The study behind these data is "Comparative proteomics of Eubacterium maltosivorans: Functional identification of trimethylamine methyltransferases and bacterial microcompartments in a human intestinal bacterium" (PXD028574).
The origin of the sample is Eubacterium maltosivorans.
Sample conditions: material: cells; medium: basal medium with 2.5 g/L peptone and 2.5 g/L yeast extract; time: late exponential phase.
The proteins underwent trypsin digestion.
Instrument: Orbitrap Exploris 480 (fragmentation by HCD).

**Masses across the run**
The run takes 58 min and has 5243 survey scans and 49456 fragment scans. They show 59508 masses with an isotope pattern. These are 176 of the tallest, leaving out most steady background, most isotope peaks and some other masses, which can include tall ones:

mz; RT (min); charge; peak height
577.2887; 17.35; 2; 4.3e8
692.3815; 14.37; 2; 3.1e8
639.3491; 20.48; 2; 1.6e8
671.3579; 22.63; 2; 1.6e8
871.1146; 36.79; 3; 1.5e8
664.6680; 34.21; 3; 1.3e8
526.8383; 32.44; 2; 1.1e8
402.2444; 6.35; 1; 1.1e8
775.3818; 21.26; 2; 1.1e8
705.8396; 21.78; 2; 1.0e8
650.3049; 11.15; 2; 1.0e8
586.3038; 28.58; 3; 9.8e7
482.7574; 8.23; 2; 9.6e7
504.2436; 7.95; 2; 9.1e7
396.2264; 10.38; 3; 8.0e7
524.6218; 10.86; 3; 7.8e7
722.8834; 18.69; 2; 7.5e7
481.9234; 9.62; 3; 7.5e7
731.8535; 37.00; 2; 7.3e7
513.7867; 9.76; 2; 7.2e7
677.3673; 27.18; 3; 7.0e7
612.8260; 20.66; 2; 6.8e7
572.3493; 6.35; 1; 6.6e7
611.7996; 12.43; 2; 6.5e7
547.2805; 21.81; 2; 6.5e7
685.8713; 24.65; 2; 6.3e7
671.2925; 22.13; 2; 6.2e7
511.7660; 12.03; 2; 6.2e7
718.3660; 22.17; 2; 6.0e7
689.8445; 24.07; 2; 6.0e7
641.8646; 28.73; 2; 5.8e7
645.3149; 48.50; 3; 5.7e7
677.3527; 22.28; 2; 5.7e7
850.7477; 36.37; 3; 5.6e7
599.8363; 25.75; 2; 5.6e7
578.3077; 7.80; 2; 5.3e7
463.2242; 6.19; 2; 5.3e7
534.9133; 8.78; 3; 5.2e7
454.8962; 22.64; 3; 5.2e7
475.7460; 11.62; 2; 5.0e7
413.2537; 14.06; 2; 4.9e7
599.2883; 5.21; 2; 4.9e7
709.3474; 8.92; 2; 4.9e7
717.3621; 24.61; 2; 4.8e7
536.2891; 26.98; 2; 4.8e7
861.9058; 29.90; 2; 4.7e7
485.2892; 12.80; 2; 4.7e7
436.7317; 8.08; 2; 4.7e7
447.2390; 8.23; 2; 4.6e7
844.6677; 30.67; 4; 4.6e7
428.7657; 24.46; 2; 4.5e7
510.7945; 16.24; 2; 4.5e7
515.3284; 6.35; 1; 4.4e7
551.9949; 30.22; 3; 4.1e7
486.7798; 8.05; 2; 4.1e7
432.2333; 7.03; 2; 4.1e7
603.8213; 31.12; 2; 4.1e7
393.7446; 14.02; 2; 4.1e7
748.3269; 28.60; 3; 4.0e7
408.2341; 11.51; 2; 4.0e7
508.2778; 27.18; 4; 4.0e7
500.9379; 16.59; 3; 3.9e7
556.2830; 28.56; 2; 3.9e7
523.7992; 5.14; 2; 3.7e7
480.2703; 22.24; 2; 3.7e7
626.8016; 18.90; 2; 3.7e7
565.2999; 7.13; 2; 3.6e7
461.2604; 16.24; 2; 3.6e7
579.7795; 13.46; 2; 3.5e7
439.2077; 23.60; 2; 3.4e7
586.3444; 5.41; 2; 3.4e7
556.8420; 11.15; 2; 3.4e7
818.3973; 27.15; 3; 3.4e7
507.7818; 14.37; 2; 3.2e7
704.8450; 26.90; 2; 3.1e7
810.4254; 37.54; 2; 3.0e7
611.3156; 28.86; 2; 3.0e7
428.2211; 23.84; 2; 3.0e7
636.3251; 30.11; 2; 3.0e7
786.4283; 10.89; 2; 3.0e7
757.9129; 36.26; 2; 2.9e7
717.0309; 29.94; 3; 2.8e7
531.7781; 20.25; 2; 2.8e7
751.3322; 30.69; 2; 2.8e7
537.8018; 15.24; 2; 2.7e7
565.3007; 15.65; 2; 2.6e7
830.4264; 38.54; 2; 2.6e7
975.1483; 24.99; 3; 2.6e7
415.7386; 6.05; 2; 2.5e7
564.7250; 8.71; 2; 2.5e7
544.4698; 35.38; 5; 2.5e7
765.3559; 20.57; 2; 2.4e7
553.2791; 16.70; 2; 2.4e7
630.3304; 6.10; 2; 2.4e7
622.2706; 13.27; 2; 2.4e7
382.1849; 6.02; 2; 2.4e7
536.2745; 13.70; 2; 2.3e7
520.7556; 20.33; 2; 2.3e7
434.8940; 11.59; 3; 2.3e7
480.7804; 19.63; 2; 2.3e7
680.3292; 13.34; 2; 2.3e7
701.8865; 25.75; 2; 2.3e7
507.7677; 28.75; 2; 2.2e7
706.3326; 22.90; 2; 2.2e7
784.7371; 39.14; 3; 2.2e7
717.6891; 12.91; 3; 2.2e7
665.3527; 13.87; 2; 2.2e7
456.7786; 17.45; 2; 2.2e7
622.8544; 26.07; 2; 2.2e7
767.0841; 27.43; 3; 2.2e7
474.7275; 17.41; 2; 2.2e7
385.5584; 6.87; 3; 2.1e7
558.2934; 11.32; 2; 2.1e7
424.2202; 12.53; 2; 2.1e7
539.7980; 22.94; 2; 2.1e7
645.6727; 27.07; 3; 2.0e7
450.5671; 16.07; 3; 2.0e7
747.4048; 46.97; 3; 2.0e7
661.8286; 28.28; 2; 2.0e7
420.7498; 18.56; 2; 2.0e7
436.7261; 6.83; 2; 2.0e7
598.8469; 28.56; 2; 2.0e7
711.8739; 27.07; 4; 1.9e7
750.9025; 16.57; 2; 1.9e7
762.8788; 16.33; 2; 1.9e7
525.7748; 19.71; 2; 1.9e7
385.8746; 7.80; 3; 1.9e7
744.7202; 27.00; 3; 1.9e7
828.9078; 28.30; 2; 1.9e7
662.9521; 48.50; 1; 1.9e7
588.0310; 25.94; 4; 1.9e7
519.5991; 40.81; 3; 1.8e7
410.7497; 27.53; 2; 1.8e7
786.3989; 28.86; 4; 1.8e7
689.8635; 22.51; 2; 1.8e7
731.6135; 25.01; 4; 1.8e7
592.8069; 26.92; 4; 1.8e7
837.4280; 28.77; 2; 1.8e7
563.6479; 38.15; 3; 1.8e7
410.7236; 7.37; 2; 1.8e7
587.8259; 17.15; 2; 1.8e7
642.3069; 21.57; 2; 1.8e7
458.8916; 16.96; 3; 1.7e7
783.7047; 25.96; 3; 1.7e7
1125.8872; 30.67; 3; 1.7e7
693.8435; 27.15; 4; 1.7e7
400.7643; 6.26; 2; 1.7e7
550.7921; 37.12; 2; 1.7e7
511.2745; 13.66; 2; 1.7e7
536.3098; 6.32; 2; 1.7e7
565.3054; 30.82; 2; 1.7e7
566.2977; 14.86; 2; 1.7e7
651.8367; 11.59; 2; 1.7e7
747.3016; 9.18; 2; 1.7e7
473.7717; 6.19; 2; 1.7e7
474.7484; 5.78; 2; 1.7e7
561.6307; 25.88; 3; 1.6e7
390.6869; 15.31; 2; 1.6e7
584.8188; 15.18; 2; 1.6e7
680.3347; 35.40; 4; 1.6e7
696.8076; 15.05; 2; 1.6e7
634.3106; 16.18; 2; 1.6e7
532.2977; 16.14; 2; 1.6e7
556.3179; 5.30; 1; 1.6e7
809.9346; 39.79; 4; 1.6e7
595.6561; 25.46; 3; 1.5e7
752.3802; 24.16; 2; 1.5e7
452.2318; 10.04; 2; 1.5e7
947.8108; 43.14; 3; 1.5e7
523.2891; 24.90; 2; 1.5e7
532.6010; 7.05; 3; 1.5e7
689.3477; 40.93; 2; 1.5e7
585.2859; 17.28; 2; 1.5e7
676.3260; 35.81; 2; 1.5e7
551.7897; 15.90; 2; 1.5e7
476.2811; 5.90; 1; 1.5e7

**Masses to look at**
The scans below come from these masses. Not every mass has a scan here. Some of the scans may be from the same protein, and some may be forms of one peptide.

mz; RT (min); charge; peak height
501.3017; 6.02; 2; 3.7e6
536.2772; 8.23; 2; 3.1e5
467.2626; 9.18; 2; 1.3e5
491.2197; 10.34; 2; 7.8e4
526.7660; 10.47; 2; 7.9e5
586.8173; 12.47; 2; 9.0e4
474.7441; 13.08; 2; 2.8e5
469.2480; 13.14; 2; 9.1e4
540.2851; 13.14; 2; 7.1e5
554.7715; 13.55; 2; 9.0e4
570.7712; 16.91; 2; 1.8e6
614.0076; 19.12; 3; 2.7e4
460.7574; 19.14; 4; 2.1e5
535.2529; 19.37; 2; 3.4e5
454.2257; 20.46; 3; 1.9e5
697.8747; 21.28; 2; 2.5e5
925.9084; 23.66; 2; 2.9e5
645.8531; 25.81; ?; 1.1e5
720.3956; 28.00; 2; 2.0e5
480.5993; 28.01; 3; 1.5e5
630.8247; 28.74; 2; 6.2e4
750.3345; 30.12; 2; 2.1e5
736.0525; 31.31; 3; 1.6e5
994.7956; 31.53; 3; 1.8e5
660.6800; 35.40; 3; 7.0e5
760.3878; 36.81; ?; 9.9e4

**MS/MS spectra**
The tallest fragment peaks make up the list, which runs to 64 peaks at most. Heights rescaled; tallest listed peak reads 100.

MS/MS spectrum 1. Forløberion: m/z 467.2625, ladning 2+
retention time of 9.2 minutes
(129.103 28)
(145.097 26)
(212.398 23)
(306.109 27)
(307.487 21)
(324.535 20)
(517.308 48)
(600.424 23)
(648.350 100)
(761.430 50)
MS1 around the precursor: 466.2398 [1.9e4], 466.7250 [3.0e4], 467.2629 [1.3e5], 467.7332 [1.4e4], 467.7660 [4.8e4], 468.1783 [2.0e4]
Fragment ions: y5 648.350, y6 761.430, y4 517.308, a2 145.097
Call: ATIMDVKR (prob. 90%)
From: ABC transporter permease (CPZ25_015405, A0A4V1GMB0)

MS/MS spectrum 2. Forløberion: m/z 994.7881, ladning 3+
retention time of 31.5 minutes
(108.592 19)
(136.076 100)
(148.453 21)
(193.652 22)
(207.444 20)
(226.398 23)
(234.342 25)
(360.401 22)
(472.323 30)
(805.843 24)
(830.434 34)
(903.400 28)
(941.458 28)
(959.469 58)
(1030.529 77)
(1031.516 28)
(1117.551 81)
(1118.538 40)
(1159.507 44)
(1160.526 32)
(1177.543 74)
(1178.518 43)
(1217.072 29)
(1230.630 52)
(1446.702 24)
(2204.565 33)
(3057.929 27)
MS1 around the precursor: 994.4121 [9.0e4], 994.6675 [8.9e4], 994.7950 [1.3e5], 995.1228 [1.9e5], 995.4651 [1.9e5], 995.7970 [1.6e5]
Fragment ions: Y immonium 136.076, y10 1117.551, y9 1030.529, b10 1177.543, y8 959.469, y11 1230.630, b10-H2O 1159.507, y7 830.434, y4 472.323, y8-H2O 941.458, y13 1446.702
Call: EGYNPYREPAPDFSELSAEDQDALIR (prob. 90%)
From: FAD/NAD(P)-binding oxidoreductase (CPZ25_020315, A0A4P9CCV6)

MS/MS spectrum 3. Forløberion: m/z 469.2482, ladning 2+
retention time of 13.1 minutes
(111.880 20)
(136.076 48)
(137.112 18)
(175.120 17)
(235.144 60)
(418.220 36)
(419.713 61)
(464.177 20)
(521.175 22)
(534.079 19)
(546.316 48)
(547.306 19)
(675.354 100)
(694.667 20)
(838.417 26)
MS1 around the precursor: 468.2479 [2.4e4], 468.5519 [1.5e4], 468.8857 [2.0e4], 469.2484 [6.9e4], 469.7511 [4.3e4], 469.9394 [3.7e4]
Fragment ions: y5 675.354, y6^2+ 419.713, a2 235.144, y4 546.316, Y immonium 136.076, y3 418.220, y6 838.417, y1 175.120
Call: VYEKWGR (prob. 99%)
From: DUF111 domain-containing protein (CPZ25_000620, A0A4P9C3C8)

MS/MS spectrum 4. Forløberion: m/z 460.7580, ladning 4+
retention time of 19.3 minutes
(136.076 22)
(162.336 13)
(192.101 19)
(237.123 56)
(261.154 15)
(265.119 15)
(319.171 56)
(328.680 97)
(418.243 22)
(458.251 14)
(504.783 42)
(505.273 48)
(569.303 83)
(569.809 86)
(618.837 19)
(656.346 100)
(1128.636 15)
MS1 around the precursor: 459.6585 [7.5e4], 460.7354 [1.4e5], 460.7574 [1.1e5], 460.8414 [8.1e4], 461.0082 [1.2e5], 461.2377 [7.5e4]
Fragment ions: b9^2+ isotope 569.809, b9^2+ 569.303, y3 319.171, y5 505.273, b8^2+ 504.783, Y immonium 136.076, y4 418.243, b10^2+ 618.837
Call: ILYRHPEVEVVSVGSR (prob. 90%)
From: N-acetyl-gamma-glutamyl-phosphate reductase (argC, A0A4P9C4X8)

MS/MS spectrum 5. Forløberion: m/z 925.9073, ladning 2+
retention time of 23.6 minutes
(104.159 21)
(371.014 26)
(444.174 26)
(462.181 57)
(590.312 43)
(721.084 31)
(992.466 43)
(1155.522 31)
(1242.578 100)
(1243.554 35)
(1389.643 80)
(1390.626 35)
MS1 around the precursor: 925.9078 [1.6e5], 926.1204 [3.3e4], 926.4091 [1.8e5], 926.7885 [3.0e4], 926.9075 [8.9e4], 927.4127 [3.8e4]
Fragment ions: y10 1242.578, y11 1389.643, b5 462.181, y8 992.466, y5 590.312, y9 1155.522, b5-H2O 444.174
Call: SSDTAFSYC(pam)EVNESIK (prob. 40%)
From: N-acetyl-gamma-glutamyl-phosphate reductase (argC, A0A4P9C4X8), if the peptide is right

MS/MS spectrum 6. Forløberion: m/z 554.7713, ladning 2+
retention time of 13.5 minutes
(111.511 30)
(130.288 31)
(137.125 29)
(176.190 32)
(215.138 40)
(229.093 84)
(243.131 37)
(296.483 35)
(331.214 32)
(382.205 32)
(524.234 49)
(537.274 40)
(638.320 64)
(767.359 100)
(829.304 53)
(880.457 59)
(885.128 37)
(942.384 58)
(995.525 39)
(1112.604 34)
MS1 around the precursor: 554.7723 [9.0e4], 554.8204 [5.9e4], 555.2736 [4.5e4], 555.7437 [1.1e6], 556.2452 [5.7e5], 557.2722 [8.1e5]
Fragment ions: y7 767.359, b2 229.093, y6 638.320, y8 880.457, y5 537.274
Call: NNIETGFSAR (prob. 90%)
From: Zinc ribbon domain-containing protein (CPZ25_014185, A0A4P9CA00)

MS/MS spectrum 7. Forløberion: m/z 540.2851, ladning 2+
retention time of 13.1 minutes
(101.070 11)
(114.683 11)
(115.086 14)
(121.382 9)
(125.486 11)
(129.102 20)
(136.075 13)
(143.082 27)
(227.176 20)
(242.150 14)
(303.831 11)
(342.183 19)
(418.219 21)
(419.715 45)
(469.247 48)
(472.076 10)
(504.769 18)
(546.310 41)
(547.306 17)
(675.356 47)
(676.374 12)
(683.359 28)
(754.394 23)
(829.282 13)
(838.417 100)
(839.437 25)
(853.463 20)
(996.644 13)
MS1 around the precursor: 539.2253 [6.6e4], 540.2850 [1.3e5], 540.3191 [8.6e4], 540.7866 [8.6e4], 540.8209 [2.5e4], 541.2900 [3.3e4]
Compared with scan 3, the neutral mass is about 142.07 Da heavier. The two peak together, so the shorter may have broken off the longer in the ion source. Recurring here: that scan's y3, y4, y5, y6 and y6^2+.
Fragment ions: y6 838.417, y7^2+ 469.247, y5 675.356, y6^2+ 419.715, y4 546.310, b2 143.082, y3 418.219, y8^2+ 504.769, a2 115.086, b3 242.150, Y immonium 136.075
Call: AAVYEKWGR (prob. 99%)
From: DUF111 domain-containing protein (CPZ25_000620, A0A4P9C3C8)

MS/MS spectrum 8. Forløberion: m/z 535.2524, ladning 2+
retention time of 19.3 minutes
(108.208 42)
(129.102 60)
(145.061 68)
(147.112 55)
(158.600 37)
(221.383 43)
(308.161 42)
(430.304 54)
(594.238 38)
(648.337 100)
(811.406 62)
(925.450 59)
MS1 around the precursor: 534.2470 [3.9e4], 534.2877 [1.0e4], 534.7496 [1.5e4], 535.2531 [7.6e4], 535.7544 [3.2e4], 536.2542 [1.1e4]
Fragment ions: y6 648.337, b2 145.061, y7 811.406, y1-H2O 129.102, y8 925.450, y1 147.112, y4 430.304
Call: GSNYCDIGLK (prob. 99%)
From: N-acetyl-gamma-glutamyl-phosphate reductase (argC, A0A4P9C4X8)

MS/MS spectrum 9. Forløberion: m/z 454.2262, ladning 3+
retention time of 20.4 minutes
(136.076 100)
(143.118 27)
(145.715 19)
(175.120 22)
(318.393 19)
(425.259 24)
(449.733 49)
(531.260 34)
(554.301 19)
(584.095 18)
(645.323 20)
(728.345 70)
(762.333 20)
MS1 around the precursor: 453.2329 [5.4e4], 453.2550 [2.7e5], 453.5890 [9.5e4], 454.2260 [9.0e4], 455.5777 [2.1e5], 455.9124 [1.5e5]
Fragment ions: Y immonium 136.076, y5 728.345, y7^2+ 449.733, y8^2+ 531.260, y3 425.259, y1 175.120, y4 554.301
Call: EAVYGLC(pam)ELHR (prob. 90%)
From: N-acetyl-gamma-glutamyl-phosphate reductase (argC, A0A4P9C4X8)

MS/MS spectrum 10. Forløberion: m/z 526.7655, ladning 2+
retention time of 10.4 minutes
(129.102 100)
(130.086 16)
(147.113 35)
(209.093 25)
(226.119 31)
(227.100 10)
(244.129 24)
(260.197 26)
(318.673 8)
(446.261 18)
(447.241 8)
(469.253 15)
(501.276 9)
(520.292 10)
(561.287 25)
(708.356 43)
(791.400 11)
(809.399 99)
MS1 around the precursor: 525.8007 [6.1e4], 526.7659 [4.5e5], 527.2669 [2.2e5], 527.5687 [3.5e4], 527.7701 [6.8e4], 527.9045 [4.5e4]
Fragment ions: y1-H2O 129.102, y7 809.399, y6 708.356, y1 147.113, b2-H2O 226.119, y2 260.197, y5 561.287, b2 244.129, y4 446.261, y1-NH3 130.086, y8^2+ 469.253, y7-H2O 791.400, b2-NH3 227.100
Call: DKTFDGELK (prob. 99%)
From: Zinc ribbon domain-containing protein (CPZ25_014185, A0A4P9CA00)

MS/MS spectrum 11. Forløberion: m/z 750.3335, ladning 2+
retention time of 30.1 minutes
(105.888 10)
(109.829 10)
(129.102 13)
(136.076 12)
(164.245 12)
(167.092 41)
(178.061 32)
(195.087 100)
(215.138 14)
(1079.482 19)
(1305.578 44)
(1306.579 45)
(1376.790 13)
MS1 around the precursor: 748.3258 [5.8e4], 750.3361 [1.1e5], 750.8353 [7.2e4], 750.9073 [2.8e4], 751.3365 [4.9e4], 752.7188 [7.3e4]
Fragment ions: b2 195.087, y10 isotope 1306.579, y10 1305.578, a2 167.092, y8 1079.482, y1-H2O 129.102, Y immonium 136.076
Call: GHPEMDFTQYFK (prob. 60%)
From: Zinc ribbon domain-containing protein (CPZ25_014185, A0A4P9CA00), if the peptide is right

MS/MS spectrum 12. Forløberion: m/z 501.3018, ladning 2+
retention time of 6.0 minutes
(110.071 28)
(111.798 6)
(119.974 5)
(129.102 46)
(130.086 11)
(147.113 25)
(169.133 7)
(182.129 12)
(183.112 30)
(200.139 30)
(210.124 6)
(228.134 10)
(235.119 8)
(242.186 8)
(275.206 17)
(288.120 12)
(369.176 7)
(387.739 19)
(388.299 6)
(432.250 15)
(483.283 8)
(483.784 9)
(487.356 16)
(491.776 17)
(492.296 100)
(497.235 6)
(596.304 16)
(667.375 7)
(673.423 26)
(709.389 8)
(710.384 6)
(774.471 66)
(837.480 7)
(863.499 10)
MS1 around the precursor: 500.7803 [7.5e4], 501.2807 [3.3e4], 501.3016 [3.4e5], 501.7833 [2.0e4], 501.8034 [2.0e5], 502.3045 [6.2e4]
Fragment ions: precursor-H2O^2+ 492.296, y7 774.471, y1-H2O 129.102, a2 200.139, y6 673.423, y1 147.113, y7^2+ 387.739, y2 275.206, b6-H2O 596.304, y4 487.356, int(TGE) 288.120, y1-NH3 130.086, b2 228.134, int(LK) 242.186, b7-H2O 709.389, b8-H2O 837.480, b4-NH3 369.176, b2-H2O 210.124, b5-H2O 497.235
Call: QVTGEVLKK (prob. 99%)
From: N-acetyl-gamma-glutamyl-phosphate reductase (argC, A0A4P9C4X8)

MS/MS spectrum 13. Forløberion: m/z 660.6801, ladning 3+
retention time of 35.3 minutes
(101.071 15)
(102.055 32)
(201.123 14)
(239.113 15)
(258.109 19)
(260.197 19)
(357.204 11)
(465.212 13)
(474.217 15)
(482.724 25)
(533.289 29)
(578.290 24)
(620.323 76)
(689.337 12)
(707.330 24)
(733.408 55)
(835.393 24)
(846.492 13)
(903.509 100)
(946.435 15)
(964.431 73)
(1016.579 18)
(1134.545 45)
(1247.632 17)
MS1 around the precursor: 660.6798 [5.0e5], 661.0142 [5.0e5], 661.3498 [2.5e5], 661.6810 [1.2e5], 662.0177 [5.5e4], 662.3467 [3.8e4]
Fragment ions: y9 903.509, y6 620.323, b8 964.431, y7 733.408, b10 1134.545, E immonium 102.055, y5 533.289, b8^2+ 482.724, b6 707.330, b7 835.393, b5 578.290, int(EQ) 258.109, y2 260.197, y10 1016.579, b11 1247.632, b2 239.113, Q immonium 101.071, b8-NH3^2+ 474.217, b8-H2O 946.435, int(LS) 201.123, b4 465.212, y8 846.492, b6-H2O 689.337
Call: HTPEIEQELGLLSGTDLK (prob. 99%)
From: N-acetyl-gamma-glutamyl-phosphate reductase (argC, A0A4P9C4X8)

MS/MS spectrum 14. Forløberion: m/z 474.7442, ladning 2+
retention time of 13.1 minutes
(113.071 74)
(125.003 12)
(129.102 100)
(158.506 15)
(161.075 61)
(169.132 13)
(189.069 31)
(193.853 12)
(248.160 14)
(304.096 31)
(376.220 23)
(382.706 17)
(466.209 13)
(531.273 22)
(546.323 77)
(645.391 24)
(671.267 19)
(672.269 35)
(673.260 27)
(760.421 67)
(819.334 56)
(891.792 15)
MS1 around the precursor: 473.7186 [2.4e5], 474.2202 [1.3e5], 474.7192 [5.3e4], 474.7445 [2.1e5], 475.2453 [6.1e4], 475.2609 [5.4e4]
Fragment ions: y1-H2O 129.102, y6 546.323, y8 760.421, a2 161.075, b2 189.069, b3 304.096, y7 645.391, y4 376.220, y2 248.160
Call: GMDVGIGATK (prob. 99%)
From: FAD/NAD(P)-binding oxidoreductase (CPZ25_020315, A0A4P9CCV6)

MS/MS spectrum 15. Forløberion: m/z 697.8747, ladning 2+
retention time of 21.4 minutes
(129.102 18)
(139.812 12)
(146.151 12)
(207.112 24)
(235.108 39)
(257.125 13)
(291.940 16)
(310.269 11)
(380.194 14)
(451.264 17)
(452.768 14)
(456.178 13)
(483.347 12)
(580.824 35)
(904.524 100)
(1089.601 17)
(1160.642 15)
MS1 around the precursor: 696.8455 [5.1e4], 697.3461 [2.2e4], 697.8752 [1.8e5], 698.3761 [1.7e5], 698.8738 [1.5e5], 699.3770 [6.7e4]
Fragment ions: y7 904.524, b2 235.108, y10^2+ 580.824, a2 207.112, y9 1089.601, y3 451.264, y10 1160.642, y7^2+ 452.768, int(AGQ) 257.125
Call: SFAGQPLKDIYR (prob. 90%)
From: N-acetyl-gamma-glutamyl-phosphate reductase (argC, A0A4P9C4X8)

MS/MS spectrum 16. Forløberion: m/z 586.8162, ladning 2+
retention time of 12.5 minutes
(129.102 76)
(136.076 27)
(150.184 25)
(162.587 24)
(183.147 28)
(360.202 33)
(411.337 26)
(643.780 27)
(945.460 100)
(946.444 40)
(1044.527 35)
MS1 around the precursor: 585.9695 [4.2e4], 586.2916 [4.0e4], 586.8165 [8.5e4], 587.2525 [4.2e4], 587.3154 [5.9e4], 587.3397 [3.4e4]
Fragment ions: y8 945.460, y9 1044.527, y3 360.202
Call: KVDELLDNAR (prob. 90%)
From: FAD/NAD(P)-binding oxidoreductase (CPZ25_020315, A0A4P9CCV6)

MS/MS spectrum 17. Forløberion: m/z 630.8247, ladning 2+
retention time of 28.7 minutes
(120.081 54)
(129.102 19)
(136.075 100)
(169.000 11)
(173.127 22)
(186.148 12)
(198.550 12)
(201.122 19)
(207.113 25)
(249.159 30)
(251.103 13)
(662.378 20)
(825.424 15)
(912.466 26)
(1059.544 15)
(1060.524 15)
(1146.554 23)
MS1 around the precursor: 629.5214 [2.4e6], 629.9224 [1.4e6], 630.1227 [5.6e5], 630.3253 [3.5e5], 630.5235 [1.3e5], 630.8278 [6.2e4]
Fragment ions: Y immonium 136.075, F immonium 120.081, y8 912.466, y10 1146.554, a2 173.127, y6 662.378, y1-H2O 129.102, b2 201.122, y9 1059.544, y7 825.424, int(SY) 251.103
Call: LSFSYSDVLTK picked at isotope +1 (prob. 90%)
From: ABC transporter permease (CPZ25_015405, A0A4V1GMB0)

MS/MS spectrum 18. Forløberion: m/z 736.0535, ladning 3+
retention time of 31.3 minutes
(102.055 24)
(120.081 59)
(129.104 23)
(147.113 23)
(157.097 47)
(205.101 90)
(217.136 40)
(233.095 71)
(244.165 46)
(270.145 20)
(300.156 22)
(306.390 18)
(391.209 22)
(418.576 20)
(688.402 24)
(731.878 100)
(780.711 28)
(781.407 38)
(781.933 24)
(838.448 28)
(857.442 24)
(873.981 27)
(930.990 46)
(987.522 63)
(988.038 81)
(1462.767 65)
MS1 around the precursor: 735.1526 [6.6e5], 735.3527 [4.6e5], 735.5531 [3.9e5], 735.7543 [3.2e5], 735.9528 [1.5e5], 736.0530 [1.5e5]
Fragment ions: y14^2+ 731.878, a2 205.101, b2 233.095, y14 1462.767, y19^2+ 987.522, int(VG) 157.097, y18^2+ 930.990, y15^2+ 781.407, y7 688.402, E immonium 102.055, y1 147.113, y1-H2O 129.104, int(LDA) 300.156
Call: TMLDAIVPAKEAYDKAVGEGK (prob. 90%)
From: phosphoenolpyruvate--glycerone phosphotransferase (dhaL, A0A4P9C736)

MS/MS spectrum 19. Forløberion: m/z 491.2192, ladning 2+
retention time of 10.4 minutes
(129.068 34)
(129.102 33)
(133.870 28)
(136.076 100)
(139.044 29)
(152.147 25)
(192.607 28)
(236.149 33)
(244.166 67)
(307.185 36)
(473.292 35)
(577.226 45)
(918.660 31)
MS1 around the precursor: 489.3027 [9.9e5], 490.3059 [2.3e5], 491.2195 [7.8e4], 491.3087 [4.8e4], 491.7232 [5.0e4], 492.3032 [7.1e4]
Fragment ions: Y immonium 136.076, y2 244.166, y5 577.226, b2 129.068, y1-H2O 129.102
Call: GAYICDDPK (prob. 80%)
From: DUF448 domain-containing protein (CPZ25_004750, A0A2A5TG49), if the peptide is right

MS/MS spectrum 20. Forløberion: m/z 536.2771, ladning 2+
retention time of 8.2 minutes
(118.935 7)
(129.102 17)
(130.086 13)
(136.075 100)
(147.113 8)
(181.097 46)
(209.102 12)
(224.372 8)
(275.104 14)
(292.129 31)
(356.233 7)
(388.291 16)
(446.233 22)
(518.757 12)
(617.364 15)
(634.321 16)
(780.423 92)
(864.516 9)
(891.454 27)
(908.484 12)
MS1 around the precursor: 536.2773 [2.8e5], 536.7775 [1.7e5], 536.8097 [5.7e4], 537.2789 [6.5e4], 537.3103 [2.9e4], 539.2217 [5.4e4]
Fragment ions: Y immonium 136.075, y6 780.423, b2 292.129, y7-NH3 891.454, y7-NH3^2+ 446.233, y1-H2O 129.102, y3 388.291, y5 617.364, b2-NH3 275.104, y1-NH3 130.086, y7 908.484, y1 147.113
Call: YQYNDKLK (prob. 99%)
From: DUF111 domain-containing protein (CPZ25_000620, A0A4P9C3C8)

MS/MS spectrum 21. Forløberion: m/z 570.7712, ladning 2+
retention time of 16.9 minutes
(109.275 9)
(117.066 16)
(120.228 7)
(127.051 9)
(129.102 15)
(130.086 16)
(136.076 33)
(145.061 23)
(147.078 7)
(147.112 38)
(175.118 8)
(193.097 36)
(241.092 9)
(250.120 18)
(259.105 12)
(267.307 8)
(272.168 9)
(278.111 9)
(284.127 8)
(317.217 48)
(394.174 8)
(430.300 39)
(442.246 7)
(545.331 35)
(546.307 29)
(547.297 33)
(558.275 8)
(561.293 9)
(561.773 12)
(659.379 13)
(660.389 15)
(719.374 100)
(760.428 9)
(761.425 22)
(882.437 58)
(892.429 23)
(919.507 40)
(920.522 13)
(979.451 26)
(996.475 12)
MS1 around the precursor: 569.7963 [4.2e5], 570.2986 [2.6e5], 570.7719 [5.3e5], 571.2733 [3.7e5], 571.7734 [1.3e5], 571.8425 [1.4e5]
Relative to scan 8, this peptide measures about 71.04 Da heavier. Shared peaks include scan 8's b2, y1 and y4. Moved by the same mass: scan 8's y6 to 719.374, y7 to 882.437, y8 to 996.475.
Fragment ions: y6 719.374, y7 882.437, y3 317.217, y4 430.300, y1 147.112, y5 545.331, Y immonium 136.076, y8-NH3 979.451, b2 145.061, int(NY-CO) 250.120, y1-NH3 130.086, a2 117.066, y1-H2O 129.102, precursor-H2O^2+ 561.773, y8 996.475, b3 259.105, b3-H2O 241.092, b2-H2O 127.051, int(NY) 278.111
Call: GSNYC(pam)DIGLK (prob. 90%)
From: N-acetyl-gamma-glutamyl-phosphate reductase (argC, A0A4P9C4X8)

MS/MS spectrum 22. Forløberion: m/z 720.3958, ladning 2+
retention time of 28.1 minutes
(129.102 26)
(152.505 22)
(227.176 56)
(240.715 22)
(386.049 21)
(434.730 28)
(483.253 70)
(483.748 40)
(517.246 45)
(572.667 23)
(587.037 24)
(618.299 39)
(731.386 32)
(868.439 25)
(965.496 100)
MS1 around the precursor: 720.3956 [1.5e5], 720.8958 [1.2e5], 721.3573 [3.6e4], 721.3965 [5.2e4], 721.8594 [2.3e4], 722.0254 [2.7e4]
Fragment ions: y8 965.496, y8^2+ 483.253, b2 227.176, y4 517.246, y5 618.299, y6 731.386, y7^2+ 434.730, y7 868.439
Call: LLFTPHLTPMNR (prob. 99%)
From: N-acetyl-gamma-glutamyl-phosphate reductase (argC, A0A4P9C4X8)

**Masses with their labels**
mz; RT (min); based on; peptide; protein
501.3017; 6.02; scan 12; QVTGEVLKK; argC
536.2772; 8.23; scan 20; YQYNDKLK; DUF111 domain-containing protein (A0A4P9C3C8)
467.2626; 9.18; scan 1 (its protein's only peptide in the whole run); ATIMDVKR; ABC transporter permease (A0A4V1GMB0) (rests on one peptide)
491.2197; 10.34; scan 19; GAYICDDPK (uncertain); DUF448 domain-containing protein (A0A2A5TG49), if the peptide is right
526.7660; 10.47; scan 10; DKTFDGELK; Zinc ribbon domain-containing protein (A0A4P9CA00)
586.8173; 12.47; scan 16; KVDELLDNAR; FAD/NAD(P)-binding oxidoreductase (A0A4P9CCV6)
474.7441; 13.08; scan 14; GMDVGIGATK; FAD/NAD(P)-binding oxidoreductase (A0A4P9CCV6)
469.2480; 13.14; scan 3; VYEKWGR; DUF111 domain-containing protein (A0A4P9C3C8)
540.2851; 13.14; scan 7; AAVYEKWGR; DUF111 domain-containing protein (A0A4P9C3C8)
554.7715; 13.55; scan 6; NNIETGFSAR; Zinc ribbon domain-containing protein (A0A4P9CA00)
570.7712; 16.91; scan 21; GSNYC(pam)DIGLK; argC
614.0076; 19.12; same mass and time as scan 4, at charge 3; ILYRHPEVEVVSVGSR; argC
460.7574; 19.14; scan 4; ILYRHPEVEVVSVGSR; argC
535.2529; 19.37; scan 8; GSNYCDIGLK; argC
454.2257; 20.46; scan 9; EAVYGLC(pam)ELHR; argC
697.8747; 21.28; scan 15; SFAGQPLKDIYR; argC
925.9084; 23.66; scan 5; SSDTAFSYC(pam)EVNESIK (only a guess); argC, if the peptide is right
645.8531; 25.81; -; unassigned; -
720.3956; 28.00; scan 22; LLFTPHLTPMNR; argC
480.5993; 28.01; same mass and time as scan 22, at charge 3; LLFTPHLTPMNR; argC
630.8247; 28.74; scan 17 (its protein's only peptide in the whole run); LSFSYSDVLTK picked at isotope +1; ABC transporter permease (A0A4V1GMB0) (rests on one peptide)
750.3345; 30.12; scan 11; GHPEMDFTQYFK (uncertain); Zinc ribbon domain-containing protein (A0A4P9CA00), if the peptide is right
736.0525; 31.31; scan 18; TMLDAIVPAKEAYDKAVGEGK; dhaL
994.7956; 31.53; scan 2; EGYNPYREPAPDFSELSAEDQDALIR; FAD/NAD(P)-binding oxidoreductase (A0A4P9CCV6)
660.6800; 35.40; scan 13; HTPEIEQELGLLSGTDLK; argC
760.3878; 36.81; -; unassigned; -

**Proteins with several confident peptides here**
- Scans 1 and 17: 2 peptides of ABC transporter permease (CPZ25_015405, A0A4V1GMB0). These scans cover residues 6-13 and 63-73 of its 89 residues.
- Scans 2, 14 and 16: 3 peptides of FAD/NAD(P)-binding oxidoreductase (CPZ25_020315, A0A4P9CCV6). These scans cover residues 35-44, 101-110 and 370-395 of its 482 residues.
- Scans 3, 7 and 20: 3 peptides of DUF111 domain-containing protein (CPZ25_000620, A0A4P9C3C8). These scans cover residues 89-96 and 134-142 of its 167 residues.
- Scans 4, 8, 9, 12, 13, 15, 21 and 22: 7 peptides of N-acetyl-gamma-glutamyl-phosphate reductase (argC, A0A4P9C4X8). These scans cover residues 20-47, 84-92, 126-136, 211-240 and 288-297 of its 346 residues. Scan 5 may belong here too.
- Scans 6 and 10: 2 peptides of Zinc ribbon domain-containing protein (CPZ25_014185, A0A4P9CA00). These scans cover residues 6-15 and 29-37 of its 137 residues. Scan 11 may belong here too.